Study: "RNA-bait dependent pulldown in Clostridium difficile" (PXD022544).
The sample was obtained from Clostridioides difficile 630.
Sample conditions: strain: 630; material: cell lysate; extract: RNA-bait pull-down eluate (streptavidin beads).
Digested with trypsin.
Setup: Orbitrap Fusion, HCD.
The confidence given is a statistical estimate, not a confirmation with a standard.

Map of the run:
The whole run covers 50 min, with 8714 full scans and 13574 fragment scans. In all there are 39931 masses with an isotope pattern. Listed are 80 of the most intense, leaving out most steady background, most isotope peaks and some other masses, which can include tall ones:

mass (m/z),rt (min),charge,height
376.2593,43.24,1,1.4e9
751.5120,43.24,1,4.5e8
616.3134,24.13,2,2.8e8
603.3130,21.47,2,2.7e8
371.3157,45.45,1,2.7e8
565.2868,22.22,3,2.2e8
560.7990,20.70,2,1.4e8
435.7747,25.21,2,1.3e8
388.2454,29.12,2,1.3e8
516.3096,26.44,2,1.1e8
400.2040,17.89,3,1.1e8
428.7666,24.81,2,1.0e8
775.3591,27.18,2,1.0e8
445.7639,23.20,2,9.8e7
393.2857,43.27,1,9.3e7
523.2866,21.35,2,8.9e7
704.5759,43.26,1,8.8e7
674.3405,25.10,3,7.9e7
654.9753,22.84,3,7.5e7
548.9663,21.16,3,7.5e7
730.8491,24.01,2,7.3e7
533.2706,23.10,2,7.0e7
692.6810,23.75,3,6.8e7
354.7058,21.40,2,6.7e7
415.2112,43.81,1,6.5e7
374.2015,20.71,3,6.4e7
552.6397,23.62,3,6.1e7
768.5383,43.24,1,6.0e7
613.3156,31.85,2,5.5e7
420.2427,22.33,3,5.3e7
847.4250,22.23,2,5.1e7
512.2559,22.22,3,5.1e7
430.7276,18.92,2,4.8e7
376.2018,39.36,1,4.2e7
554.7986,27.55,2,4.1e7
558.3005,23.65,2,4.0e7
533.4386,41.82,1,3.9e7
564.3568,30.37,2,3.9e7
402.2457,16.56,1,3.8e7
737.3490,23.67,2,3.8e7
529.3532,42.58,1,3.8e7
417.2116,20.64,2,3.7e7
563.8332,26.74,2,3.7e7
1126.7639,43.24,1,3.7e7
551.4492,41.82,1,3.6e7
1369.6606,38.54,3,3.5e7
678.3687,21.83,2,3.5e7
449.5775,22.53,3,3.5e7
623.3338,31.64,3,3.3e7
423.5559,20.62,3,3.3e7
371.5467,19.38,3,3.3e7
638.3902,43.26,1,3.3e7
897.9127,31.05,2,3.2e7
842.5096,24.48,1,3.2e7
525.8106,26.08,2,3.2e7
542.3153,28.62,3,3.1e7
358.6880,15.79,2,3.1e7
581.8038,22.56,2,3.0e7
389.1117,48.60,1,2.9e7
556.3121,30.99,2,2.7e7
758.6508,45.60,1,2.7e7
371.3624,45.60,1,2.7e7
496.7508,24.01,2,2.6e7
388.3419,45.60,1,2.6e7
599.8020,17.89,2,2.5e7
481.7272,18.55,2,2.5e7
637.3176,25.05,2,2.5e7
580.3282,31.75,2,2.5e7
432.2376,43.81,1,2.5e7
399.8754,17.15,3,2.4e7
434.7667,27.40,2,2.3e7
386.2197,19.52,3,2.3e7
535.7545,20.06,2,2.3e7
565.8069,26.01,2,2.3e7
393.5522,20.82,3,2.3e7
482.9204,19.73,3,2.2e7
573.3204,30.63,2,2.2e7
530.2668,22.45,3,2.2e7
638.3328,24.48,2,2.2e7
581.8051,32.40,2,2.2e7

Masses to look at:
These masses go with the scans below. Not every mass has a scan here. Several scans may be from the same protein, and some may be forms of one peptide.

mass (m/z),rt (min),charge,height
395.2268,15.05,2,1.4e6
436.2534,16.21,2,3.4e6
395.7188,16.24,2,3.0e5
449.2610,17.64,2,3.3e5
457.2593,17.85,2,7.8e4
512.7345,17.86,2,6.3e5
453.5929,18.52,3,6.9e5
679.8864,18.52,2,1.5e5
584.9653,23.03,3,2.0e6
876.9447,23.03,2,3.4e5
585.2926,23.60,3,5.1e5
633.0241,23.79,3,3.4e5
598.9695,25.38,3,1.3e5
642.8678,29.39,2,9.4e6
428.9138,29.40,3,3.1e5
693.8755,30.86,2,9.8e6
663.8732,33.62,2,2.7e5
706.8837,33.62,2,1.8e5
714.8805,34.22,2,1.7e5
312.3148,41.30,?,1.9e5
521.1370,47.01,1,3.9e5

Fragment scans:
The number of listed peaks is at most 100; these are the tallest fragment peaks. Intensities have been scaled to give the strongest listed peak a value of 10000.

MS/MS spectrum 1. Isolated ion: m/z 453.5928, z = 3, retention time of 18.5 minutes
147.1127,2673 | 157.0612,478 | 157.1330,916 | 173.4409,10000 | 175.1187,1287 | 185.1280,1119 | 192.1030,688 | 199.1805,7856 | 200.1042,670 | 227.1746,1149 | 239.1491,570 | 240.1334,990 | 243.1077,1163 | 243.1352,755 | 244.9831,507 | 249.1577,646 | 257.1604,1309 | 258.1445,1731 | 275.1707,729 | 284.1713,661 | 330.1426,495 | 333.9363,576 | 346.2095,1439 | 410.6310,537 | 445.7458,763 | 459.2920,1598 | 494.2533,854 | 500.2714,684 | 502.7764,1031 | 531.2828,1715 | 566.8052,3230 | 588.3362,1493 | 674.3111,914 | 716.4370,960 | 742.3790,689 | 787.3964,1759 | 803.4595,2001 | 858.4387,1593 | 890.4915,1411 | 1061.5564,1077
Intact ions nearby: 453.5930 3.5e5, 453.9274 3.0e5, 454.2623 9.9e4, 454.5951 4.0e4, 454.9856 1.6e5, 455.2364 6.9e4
Peaks accounted for: 147.1127: y1 | 275.1707: y2 | 346.2095: y3 | 459.2920: y4 | 588.3362: y5 | 716.4370: y6 | 803.4595: y7 | 890.4915: y8 | 445.7458: y8^2+ | 502.7764: y9^2+ | 1061.5564: y10 | 531.2828: y10^2+ | 566.8052: y11^2+ | 227.1746: b2 | 257.1604: y2-H2O | 258.1445: y2-NH3 | 494.2533: y9-NH3^2+ | 199.1805: a2 | 157.1330: internal IA-CO | 185.1280: internal IA | 200.1042: internal AQ | 243.1077: internal AGN | 243.1352: internal EL | 330.1426: internal AGNS
Best match: IIAGNSSKELAQK (prob. 99%)

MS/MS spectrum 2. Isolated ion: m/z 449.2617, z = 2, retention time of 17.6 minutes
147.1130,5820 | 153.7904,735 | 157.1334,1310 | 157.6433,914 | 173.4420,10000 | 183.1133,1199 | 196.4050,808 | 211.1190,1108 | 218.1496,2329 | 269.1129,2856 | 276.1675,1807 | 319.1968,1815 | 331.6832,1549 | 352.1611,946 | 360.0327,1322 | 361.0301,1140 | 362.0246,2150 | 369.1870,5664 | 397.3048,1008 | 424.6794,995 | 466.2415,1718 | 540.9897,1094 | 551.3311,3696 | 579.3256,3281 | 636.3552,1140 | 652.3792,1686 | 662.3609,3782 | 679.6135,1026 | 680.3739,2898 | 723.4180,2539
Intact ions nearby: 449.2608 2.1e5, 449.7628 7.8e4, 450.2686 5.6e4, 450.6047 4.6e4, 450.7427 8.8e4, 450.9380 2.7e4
Peaks accounted for: 147.1130: y1 | 218.1496: y2 | 319.1968: y3 | 369.1870: b3 | 466.2415: b4 | 579.3256: b5 | 680.3739: b6 | 352.1611: b3-NH3 | 662.3609: b6-H2O | 331.6832: b6-H2O^2+ | 551.3311: a5 | 652.3792: a6
Best match: [Delta:H(2)C(2)]-ARDPITAK (prob. 85%)

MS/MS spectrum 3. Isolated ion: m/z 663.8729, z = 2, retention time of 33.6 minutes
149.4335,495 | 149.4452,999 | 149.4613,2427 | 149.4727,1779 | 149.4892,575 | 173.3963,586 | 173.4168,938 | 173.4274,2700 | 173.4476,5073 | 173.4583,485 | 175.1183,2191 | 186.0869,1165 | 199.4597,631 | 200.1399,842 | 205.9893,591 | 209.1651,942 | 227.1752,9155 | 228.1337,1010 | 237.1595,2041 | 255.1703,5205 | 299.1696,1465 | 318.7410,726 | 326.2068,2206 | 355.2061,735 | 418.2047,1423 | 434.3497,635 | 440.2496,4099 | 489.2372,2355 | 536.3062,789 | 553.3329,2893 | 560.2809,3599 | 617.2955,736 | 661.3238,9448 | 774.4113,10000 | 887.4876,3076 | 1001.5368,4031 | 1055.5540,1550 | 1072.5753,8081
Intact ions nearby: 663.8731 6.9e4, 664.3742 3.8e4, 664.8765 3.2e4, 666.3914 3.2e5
Peaks accounted for: 175.1183: y1 | 418.2047: y4 | 489.2372: y5 | 560.2809: y6 | 661.3238: y7 | 774.4113: y8 | 887.4876: y9 | 1001.5368: y10 | 1072.5753: y11 | 255.1703: b2 | 326.2068: b3 | 440.2496: b4 | 553.3329: b5 | 1055.5540: y11-NH3 | 237.1595: b2-H2O | 536.3062: b5-NH3 | 227.1752: a2 | 186.0869: internal AN | 200.1399: internal NL-CO | 228.1337: internal NL | 299.1696: internal ANL
Best match: [Acetyl]-LVANLITAAGADR (prob. 75%)

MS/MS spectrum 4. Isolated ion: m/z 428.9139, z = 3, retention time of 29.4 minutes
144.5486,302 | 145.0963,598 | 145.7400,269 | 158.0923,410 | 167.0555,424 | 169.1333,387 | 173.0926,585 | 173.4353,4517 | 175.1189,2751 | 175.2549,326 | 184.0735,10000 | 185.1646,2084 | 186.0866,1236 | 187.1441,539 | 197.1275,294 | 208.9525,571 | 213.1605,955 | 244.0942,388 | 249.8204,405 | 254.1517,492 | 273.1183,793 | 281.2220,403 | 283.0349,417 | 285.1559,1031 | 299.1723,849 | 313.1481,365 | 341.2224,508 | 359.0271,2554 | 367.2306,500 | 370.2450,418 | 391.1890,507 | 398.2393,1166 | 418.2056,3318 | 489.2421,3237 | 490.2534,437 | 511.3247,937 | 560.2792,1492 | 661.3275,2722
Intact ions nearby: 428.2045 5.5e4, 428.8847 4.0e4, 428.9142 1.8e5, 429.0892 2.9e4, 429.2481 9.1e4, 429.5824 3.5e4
Peaks accounted for: 175.1189: y1 | 418.2056: y4 | 489.2421: y5 | 560.2792: y6 | 661.3275: y7 | 213.1605: b2 | 398.2393: b4 | 511.3247: b5 | 158.0923: y1-NH3 | 273.1183: y2-NH3 | 185.1646: a2 | 370.2450: a4 | 145.0963: internal TA-CO | 173.0926: internal TA | 186.0866: internal AN | 244.0942: internal GAD | 285.1559: internal VAN | 299.1723: internal ANL
Best match: LVANLITAAGADR (prob. 99%)

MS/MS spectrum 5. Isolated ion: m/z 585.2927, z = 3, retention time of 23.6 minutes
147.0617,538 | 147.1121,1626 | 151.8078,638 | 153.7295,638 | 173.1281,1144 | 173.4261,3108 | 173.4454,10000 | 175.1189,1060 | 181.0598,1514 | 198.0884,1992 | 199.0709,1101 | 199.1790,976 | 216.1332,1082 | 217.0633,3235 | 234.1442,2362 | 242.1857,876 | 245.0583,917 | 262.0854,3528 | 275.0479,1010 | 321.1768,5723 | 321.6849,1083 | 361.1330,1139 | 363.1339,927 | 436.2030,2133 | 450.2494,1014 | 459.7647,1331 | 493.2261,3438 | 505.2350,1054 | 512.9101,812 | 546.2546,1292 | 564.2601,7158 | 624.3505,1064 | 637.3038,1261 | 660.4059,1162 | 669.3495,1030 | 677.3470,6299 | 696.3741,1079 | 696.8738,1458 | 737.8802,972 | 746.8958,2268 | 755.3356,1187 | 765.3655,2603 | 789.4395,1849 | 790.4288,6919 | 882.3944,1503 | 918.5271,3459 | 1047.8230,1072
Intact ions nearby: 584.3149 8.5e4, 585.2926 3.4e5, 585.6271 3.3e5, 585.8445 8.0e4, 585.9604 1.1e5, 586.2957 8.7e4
Peaks accounted for: 147.1121: y1 | 234.1442: y2 | 321.1768: y3 | 436.2030: y4 | 493.2261: y5 | 564.2601: y6 | 677.3470: y7 | 790.4288: y8 | 918.5271: y9 | 459.7647: y9^2+ | 624.3505: y12^2+ | 696.3741: y14^2+ | 746.8958: y15^2+ | 262.0854: b2 | 363.1339: b3 | 216.1332: y2-H2O | 546.2546: y6-H2O | 737.8802: y15-H2O^2+ | 198.0884: b2-CH4SO | 245.0583: b2-NH3 | 242.1857: internal IK | 361.1330: internal SGSE | 696.8738: y14^2+ M+1
Best match: M[Oxidation]NTSGSEIKIIAGN[Deamidated]SSK (prob. 99%)

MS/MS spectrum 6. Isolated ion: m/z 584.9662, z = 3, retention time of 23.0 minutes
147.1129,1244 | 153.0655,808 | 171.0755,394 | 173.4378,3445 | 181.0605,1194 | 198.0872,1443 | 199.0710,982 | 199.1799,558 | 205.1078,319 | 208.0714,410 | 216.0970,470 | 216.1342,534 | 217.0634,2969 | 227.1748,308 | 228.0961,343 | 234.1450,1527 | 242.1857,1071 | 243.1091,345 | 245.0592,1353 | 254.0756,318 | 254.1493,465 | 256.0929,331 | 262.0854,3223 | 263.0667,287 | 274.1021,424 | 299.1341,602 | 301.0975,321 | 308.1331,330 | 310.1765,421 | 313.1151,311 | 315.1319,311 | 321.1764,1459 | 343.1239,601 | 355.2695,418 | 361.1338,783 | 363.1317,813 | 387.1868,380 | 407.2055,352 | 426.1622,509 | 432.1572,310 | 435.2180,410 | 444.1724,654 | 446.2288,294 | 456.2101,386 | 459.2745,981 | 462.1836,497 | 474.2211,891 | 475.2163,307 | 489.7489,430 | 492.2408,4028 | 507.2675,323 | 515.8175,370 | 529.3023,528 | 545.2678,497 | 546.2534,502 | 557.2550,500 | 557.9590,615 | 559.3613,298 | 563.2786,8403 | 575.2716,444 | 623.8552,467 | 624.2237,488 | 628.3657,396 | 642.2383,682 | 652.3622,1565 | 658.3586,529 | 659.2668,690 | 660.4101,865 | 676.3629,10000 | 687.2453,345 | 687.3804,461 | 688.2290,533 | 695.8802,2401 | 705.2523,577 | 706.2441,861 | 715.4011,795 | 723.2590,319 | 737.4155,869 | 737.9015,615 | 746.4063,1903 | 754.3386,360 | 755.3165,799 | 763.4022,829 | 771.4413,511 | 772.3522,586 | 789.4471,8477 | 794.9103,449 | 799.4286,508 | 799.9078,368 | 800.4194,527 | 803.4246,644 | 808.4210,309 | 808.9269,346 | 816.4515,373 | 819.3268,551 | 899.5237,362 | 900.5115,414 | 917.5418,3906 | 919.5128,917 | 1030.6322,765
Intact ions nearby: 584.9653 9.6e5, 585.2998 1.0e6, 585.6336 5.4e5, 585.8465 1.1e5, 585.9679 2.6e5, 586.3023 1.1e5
Against scan 5, the neutral mass is about 0.98 Da lighter. The peaks in common include that scan's b2, b3, y1, y2 and y3. Moved by the same mass: that scan's y4 to 435.2180, y5 to 492.2408, y6 to 563.2786, y7 to 676.3629, y8 to 789.4471.
Peaks accounted for: 147.1129: y1 | 234.1450: y2 | 321.1764: y3 | 435.2180: y4 | 492.2408: y5 | 563.2786: y6 | 676.3629: y7 | 789.4471: y8 | 917.5418: y9 | 459.2745: y9^2+ | 1030.6322: y10 | 515.8175: y10^2+ | 623.8552: y12^2+ | 652.3622: y13^2+ | 695.8802: y14^2+ | 746.4063: y15^2+ | 803.4246: y16^2+ | 262.0854: b2 | 363.1317: b3 | 723.2590: b7 | 216.1342: y2-H2O | 475.2163: y5-NH3 | 545.2678: y6-H2O | 546.2534: y6-NH3 | 658.3586: y7-H2O | 771.4413: y8-H2O | 899.5237: y9-H2O | 900.5115: y9-NH3 | 794.9103: y16-NH3^2+ | 198.0872: b2-CH4SO | 245.0592: b2-NH3 | 299.1341: b3-CH4SO | 432.1572: b4-H2O | 659.2668: b7-CH4SO | 705.2523: b7-H2O | 772.3522: b8-CH4SO | 819.3268: b8-NH3 | 199.1799: internal II-CO | 216.0970: internal NT | 227.1748: internal II | 242.1857: internal IK | 243.1091: internal AGN | 256.0929: internal GSE-H2O | 274.1021: internal GSE | 355.2695: internal IKI | 361.1338: internal SGSE | 387.1868: internal GSEI
Best match: M[Oxidation]NTSGSEIKIIAGNSSK (prob. 99%)

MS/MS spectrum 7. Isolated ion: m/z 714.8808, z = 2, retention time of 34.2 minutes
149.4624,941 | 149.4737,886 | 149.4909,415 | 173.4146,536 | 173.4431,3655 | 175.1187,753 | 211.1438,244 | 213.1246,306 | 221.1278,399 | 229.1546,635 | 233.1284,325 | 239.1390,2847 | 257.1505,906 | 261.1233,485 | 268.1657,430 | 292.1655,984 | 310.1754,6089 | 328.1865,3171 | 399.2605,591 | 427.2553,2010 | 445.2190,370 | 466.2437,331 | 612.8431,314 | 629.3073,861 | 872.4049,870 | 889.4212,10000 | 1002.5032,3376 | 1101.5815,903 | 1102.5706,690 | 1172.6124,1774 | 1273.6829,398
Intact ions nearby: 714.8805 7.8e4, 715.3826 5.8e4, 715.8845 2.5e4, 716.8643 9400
Peaks accounted for: 175.1187: y1 | 466.2437: y4 | 629.3073: y5 | 889.4212: y7 | 445.2190: y7^2+ | 1002.5032: y8 | 1101.5815: y9 | 1172.6124: y10 | 1273.6829: y11 | 257.1505: b2 | 328.1865: b3 | 427.2553: b4 | 872.4049: y7-NH3 | 239.1390: b2-H2O | 310.1754: b3-H2O | 229.1546: a2 | 399.2605: a4 | 211.1438: internal IP | 233.1284: internal PY-CO | 261.1233: internal PY
Best match: [Acetyl]-ITAVIPYYGYAR (prob. 85%)

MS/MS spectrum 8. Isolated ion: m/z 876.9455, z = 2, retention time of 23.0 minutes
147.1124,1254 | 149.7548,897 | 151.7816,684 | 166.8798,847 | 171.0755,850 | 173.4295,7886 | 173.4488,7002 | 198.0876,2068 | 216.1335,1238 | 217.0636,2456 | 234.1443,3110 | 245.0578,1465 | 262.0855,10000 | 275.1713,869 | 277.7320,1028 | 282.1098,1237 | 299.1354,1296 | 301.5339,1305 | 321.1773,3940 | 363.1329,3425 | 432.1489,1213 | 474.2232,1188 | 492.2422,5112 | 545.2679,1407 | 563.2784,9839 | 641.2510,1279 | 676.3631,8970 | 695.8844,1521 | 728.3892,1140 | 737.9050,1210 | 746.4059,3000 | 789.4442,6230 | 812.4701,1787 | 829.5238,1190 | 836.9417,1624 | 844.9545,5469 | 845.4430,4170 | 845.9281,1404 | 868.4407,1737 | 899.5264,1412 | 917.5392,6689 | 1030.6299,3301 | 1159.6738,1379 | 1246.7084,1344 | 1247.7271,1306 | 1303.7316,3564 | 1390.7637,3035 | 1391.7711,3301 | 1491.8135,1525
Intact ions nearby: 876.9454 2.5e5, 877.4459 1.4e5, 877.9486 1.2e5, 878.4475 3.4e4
Same neutral mass as scan 6, at another charge and at about the same time. Shared peaks include that scan's y5, y6, y7, y8, y9, y10, y14^2+ and y15^2+.
Peaks accounted for: 147.1124: y1 | 234.1443: y2 | 321.1773: y3 | 492.2422: y5 | 563.2784: y6 | 676.3631: y7 | 789.4442: y8 | 917.5392: y9 | 1030.6299: y10 | 1159.6738: y11 | 1246.7084: y12 | 1303.7316: y13 | 1390.7637: y14 | 695.8844: y14^2+ | 1491.8135: y15 | 746.4059: y15^2+ | 262.0855: b2 | 363.1329: b3 | 216.1335: y2-H2O | 474.2232: y5-H2O | 545.2679: y6-H2O | 899.5264: y9-H2O | 737.9050: y15-NH3^2+ | 198.0876: b2-CH4SO | 245.0578: b2-NH3 | 299.1354: b3-CH4SO | 432.1489: b4-H2O | 868.4407: precursor-NH3^2+ | 1391.7711: y14 M+1
Best match: M[Oxidation]NTSGSEIKIIAGNSSK (prob. 99%)

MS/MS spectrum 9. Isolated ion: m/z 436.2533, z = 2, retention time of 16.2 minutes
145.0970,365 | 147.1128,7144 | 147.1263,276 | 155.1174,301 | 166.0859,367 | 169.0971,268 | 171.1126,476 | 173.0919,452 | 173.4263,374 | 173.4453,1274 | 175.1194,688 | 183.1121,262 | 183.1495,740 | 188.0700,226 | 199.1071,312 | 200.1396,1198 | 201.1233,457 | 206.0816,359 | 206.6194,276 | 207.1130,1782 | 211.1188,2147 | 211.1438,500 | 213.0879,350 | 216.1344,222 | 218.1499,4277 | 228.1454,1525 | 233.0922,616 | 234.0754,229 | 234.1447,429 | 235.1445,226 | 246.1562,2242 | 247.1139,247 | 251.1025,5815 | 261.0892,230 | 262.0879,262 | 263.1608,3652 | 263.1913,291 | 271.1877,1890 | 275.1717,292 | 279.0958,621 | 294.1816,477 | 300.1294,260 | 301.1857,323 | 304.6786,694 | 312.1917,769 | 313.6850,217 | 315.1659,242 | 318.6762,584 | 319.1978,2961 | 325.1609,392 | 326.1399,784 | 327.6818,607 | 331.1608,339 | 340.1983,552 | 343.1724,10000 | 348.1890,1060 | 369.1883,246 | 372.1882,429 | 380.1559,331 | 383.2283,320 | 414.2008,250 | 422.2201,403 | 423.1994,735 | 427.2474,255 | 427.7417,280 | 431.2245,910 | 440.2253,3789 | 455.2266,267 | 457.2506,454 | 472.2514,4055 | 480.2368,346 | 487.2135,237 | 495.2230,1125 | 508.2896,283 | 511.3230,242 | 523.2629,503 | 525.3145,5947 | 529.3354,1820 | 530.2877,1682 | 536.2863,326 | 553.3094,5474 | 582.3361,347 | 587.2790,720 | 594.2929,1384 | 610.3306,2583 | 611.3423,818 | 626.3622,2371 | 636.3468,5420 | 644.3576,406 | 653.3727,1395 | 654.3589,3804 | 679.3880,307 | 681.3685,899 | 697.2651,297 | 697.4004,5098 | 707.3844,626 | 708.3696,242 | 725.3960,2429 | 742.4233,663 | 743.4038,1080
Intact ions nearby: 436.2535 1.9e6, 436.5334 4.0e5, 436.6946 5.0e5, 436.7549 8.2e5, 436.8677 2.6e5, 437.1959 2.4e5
Relative to scan 2, the neutral mass is about 26.02 Da lighter. Shared peaks include that scan's y1, y2 and y3. Shifted by that mass: scan 2's b3 to 343.1724, b4 to 440.2253, b5 to 553.3094, b6 to 654.3589.
Peaks accounted for: 147.1128: y1 | 218.1499: y2 | 319.1978: y3 | 529.3354: y5 | 644.3576: y6 | 228.1454: b2 | 343.1724: b3 | 440.2253: b4 | 553.3094: b5 | 654.3589: b6 | 327.6818: b6^2+ | 725.3960: b7 | 200.1396: y2-H2O | 201.1233: y2-NH3 | 301.1857: y3-H2O | 511.3230: y5-H2O | 211.1188: b2-NH3 | 325.1609: b3-H2O | 423.1994: b4-NH3 | 536.2863: b5-NH3 | 636.3468: b6-H2O | 318.6762: b6-H2O^2+ | 707.3844: b7-H2O | 708.3696: b7-NH3 | 525.3145: a5 | 626.3622: a6 | 697.4004: a7 | 427.2474: precursor-H2O^2+ | 427.7417: precursor-NH3^2+ | 145.0970: internal TA-CO | 173.0919: internal TA | 183.1495: internal PI-CO | 211.1438: internal PI | 213.0879: internal DP | 294.1816: internal PIT-H2O | 312.1917: internal PIT | 369.1883: internal RDP | 383.2283: internal PITA
Best match: ARDPITAK (prob. 99%)

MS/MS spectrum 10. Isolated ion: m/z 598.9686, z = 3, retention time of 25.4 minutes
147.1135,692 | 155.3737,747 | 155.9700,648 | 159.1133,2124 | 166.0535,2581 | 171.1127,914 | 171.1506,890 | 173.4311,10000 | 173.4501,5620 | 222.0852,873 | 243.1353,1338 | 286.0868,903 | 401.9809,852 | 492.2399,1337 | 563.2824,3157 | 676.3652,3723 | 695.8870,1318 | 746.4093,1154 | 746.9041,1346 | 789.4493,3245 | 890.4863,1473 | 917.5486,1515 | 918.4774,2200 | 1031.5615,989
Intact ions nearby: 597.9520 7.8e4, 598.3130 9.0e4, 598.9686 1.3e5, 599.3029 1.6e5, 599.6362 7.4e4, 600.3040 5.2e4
Against scan 6, this peptide measures about 42.01 Da heavier. Shared peaks include that scan's y1, y5, y6, y7, y8, y9, y14^2+ and y15^2+.
Peaks accounted for: 147.1135: y1 | 492.2399: y5 | 563.2824: y6 | 676.3652: y7 | 789.4493: y8 | 917.5486: y9 | 695.8870: y14^2+ | 746.4093: y15^2+ | 286.0868: b2-H2O | 746.9041: y15^2+ M+1
Best match: [Acetyl]-M[Oxidation]NTSGSEIKIIAGNSSK (prob. 99%)

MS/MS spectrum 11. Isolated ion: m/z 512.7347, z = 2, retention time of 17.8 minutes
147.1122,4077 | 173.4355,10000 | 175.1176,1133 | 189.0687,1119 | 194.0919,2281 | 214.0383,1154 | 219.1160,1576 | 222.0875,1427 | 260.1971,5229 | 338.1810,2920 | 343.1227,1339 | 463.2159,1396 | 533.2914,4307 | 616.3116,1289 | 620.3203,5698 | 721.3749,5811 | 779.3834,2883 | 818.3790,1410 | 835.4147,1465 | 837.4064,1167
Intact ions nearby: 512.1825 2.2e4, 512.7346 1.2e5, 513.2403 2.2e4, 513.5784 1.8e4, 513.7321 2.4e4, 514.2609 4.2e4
Peaks accounted for: 147.1122: y1 | 260.1971: y2 | 533.2914: y5 | 620.3203: y6 | 721.3749: y7 | 835.4147: y8 | 818.3790: y8-NH3
Best match: [Acetyl]-M[Oxidation]NTSGSEIK (prob. 99%)

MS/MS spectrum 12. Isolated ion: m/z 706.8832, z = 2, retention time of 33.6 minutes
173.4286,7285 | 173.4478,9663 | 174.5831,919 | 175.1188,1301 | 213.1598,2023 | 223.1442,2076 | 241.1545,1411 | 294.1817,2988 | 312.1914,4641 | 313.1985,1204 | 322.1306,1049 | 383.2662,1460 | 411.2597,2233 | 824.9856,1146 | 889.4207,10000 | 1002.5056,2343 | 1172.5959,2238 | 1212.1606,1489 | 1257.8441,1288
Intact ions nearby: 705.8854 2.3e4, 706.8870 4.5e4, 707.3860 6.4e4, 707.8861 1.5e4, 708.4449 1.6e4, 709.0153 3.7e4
Peaks accounted for: 175.1188: y1 | 889.4207: y7 | 1002.5056: y8 | 241.1545: b2 | 312.1914: b3 | 411.2597: b4 | 223.1442: b2-H2O | 294.1817: b3-H2O | 213.1598: a2 | 383.2662: a4
Best match: [Delta:H(2)C(2)]-ITAVIPYYGYAR (prob. 35%)

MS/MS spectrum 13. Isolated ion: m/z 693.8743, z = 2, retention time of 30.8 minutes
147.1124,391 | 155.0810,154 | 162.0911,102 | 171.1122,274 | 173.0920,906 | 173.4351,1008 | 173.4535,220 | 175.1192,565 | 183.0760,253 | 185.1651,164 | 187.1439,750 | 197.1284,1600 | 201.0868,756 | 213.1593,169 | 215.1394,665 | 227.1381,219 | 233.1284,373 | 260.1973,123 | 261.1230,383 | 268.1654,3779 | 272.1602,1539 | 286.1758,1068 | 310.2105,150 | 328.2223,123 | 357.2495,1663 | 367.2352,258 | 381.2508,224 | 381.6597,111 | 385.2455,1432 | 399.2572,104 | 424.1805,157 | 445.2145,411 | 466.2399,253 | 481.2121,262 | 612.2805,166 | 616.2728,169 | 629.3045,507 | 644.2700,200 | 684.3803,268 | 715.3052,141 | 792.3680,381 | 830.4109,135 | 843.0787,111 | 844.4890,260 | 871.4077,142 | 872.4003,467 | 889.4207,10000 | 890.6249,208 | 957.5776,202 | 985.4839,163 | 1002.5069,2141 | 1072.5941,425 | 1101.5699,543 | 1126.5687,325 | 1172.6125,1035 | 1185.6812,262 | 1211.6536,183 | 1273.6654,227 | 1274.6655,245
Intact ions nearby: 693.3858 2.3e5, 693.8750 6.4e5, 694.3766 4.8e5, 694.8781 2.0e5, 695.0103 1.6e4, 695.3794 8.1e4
Relative to scan 7, the neutral mass is about 42.01 Da lighter. Shared peaks include that scan's y4, y5, y7, y7^2+, y8, y9, y10 and y11. Moved by the same mass: that scan's b2 to 215.1394, b3 to 286.1758, b4 to 385.2455.
Peaks accounted for: 175.1192: y1 | 466.2399: y4 | 629.3045: y5 | 792.3680: y6 | 889.4207: y7 | 445.2145: y7^2+ | 1002.5069: y8 | 1101.5699: y9 | 1172.6125: y10 | 1273.6654: y11 | 215.1394: b2 | 286.1758: b3 | 385.2455: b4 | 612.2805: y5-NH3 | 872.4003: y7-NH3 | 985.4839: y8-NH3 | 197.1284: b2-H2O | 268.1654: b3-H2O | 367.2352: b4-H2O | 187.1439: a2 | 357.2495: a4 | 155.0810: internal TA-H2O | 171.1122: internal AV | 173.0920: internal TA | 185.1651: internal VI-CO | 213.1593: internal VI | 233.1284: internal PY-CO | 261.1230: internal PY | 272.1602: internal TAV | 310.2105: internal VIP | 381.2508: internal AVIP | 481.2121: internal PYYG | 644.2700: internal PYYGY | 715.3052: internal PYYGYA | 1274.6655: y11 M+1
Best match: ITAVIPYYGYAR (prob. 99%)

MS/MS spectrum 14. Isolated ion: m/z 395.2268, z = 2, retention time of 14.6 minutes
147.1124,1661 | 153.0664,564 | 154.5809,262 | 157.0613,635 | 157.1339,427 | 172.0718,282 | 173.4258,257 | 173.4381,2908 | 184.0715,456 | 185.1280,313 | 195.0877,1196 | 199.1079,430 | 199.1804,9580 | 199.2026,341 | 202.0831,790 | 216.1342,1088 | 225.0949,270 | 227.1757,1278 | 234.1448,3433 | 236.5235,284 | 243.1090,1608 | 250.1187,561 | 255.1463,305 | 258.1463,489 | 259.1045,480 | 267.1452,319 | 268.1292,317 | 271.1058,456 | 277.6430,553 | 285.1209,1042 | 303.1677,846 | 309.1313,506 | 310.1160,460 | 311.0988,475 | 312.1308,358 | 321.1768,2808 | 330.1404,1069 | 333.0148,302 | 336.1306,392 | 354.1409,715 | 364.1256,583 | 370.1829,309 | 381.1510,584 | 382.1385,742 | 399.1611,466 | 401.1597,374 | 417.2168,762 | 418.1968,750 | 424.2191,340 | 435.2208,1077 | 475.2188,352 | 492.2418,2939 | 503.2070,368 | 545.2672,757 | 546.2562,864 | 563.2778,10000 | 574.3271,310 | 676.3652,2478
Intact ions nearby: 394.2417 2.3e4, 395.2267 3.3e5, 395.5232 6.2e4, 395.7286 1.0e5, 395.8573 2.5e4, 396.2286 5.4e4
Relative to scan 1, the neutral mass is about 569.32 Da lighter. Recurring here: scan 1's b2 and y1. Moved by the same mass: that scan's y7 to 234.1448 (y2 here), y8 to 321.1768 (y3 here), y10 to 492.2418 (y5 here).
Peaks accounted for: 147.1124: y1 | 234.1448: y2 | 321.1768: y3 | 435.2208: y4 | 492.2418: y5 | 563.2778: y6 | 676.3652: y7 | 227.1757: b2 | 216.1342: y2-H2O | 303.1677: y3-H2O | 418.1968: y4-NH3 | 475.2188: y5-NH3 | 545.2672: y6-H2O | 546.2562: y6-NH3 | 199.1804: a2 | 157.1339: internal IA-CO | 172.0718: internal GN | 184.0715: internal NS-H2O | 185.1280: internal IA | 202.0831: internal NS | 243.1090: internal AGN | 259.1045: internal GNS | 330.1404: internal AGNS
Best match: IIAGNSSK (prob. 99%)

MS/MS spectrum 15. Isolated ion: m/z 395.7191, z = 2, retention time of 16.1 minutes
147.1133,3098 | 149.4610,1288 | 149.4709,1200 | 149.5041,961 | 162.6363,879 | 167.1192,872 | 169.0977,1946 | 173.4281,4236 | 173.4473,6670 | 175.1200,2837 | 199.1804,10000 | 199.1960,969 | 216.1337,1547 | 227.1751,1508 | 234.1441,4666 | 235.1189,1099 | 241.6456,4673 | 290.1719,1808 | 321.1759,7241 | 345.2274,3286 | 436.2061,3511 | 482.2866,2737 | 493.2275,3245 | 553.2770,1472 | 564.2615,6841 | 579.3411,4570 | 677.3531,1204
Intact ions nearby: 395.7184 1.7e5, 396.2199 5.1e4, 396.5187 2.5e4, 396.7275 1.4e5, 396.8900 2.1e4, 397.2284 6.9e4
Relative to scan 14, this peptide measures about 0.98 Da heavier. Shared peaks include that scan's b2, y1, y2 and y3. Shifted by that mass: scan 14's y4 to 436.2061, y5 to 493.2275, y6 to 564.2615, y7 to 677.3531.
Peaks accounted for: 147.1133: y1 | 234.1441: y2 | 321.1759: y3 | 436.2061: y4 | 493.2275: y5 | 564.2615: y6 | 677.3531: y7 | 227.1751: b2 | 216.1337: y2-H2O | 199.1804: a2
Best match: IIAGN[Deamidated]SSK (prob. 98%)

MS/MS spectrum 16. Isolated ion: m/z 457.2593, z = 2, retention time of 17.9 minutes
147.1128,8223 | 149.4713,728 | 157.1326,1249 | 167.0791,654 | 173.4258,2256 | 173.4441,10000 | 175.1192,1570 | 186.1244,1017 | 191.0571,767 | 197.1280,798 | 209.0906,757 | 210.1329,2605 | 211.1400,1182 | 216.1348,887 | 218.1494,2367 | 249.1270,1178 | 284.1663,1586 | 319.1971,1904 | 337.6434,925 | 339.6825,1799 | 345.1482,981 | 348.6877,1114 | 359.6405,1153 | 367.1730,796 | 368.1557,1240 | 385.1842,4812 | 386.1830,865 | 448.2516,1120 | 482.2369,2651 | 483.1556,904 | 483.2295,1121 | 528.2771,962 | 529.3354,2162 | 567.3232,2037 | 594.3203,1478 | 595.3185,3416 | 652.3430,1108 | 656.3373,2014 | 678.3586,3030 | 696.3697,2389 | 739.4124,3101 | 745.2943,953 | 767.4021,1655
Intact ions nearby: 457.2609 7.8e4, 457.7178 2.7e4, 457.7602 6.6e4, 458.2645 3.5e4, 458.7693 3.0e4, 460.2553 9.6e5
Compared with scan 9, this peptide measures about 42.01 Da heavier. The peaks in common include scan 9's y1, y2, y3 and y5. Moved by the same mass, divided by the ion's charge: that scan's b3 to 385.1842, b4 to 482.2369, b5 to 595.3185, b6 to 696.3697, b6^2+ to 348.6877.
Peaks accounted for: 147.1128: y1 | 218.1494: y2 | 319.1971: y3 | 529.3354: y5 | 385.1842: b3 | 482.2369: b4 | 595.3185: b5 | 696.3697: b6 | 348.6877: b6^2+ | 767.4021: b7 | 367.1730: b3-H2O | 368.1557: b3-NH3 | 678.3586: b6-H2O | 339.6825: b6-H2O^2+ | 567.3232: a5 | 739.4124: a7 | 448.2516: precursor-H2O^2+
Best match: [Acetyl]-ARDPITAK (prob. 85%)

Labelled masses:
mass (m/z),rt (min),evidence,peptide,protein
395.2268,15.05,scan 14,IIAGNSSK,prs
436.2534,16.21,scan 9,ARDPITAK,prs
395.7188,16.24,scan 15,IIAGN[Deamidated]SSK,prs
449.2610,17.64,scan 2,[Delta:H(2)C(2)]-ARDPITAK,prs
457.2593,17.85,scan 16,[Acetyl]-ARDPITAK,prs
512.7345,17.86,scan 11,[Acetyl]-M[Oxidation]NTSGSEIK,prs
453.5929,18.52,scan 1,IIAGNSSKELAQK,prs
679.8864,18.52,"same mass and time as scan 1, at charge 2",IIAGNSSKELAQK,prs
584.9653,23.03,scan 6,M[Oxidation]NTSGSEIKIIAGNSSK,prs
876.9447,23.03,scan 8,M[Oxidation]NTSGSEIKIIAGNSSK,prs
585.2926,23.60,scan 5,M[Oxidation]NTSGSEIKIIAGN[Deamidated]SSK,prs
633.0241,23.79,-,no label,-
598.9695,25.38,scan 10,[Acetyl]-M[Oxidation]NTSGSEIKIIAGNSSK,prs
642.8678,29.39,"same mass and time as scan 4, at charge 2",LVANLITAAGADR,prs
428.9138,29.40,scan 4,LVANLITAAGADR,prs
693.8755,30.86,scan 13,ITAVIPYYGYAR,prs
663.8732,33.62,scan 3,[Acetyl]-LVANLITAAGADR (uncertain),"prs, if the peptide is right"
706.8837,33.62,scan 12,[Delta:H(2)C(2)]-ITAVIPYYGYAR (only a guess),"prs, if the peptide is right"
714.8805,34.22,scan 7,[Acetyl]-ITAVIPYYGYAR,prs
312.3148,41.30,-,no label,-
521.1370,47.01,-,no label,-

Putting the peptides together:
- Scans 1, 2, 4, 5, 6, 7, 8, 9, 10, 11, 13, 14, 15 and 16: 7 peptides of Ribose-phosphate pyrophosphokinase (prs, Q181B3). These scans cover residues 1-22, 89-100 and 107-127 of its 316 residues. Scans 3 and 12 may belong here too.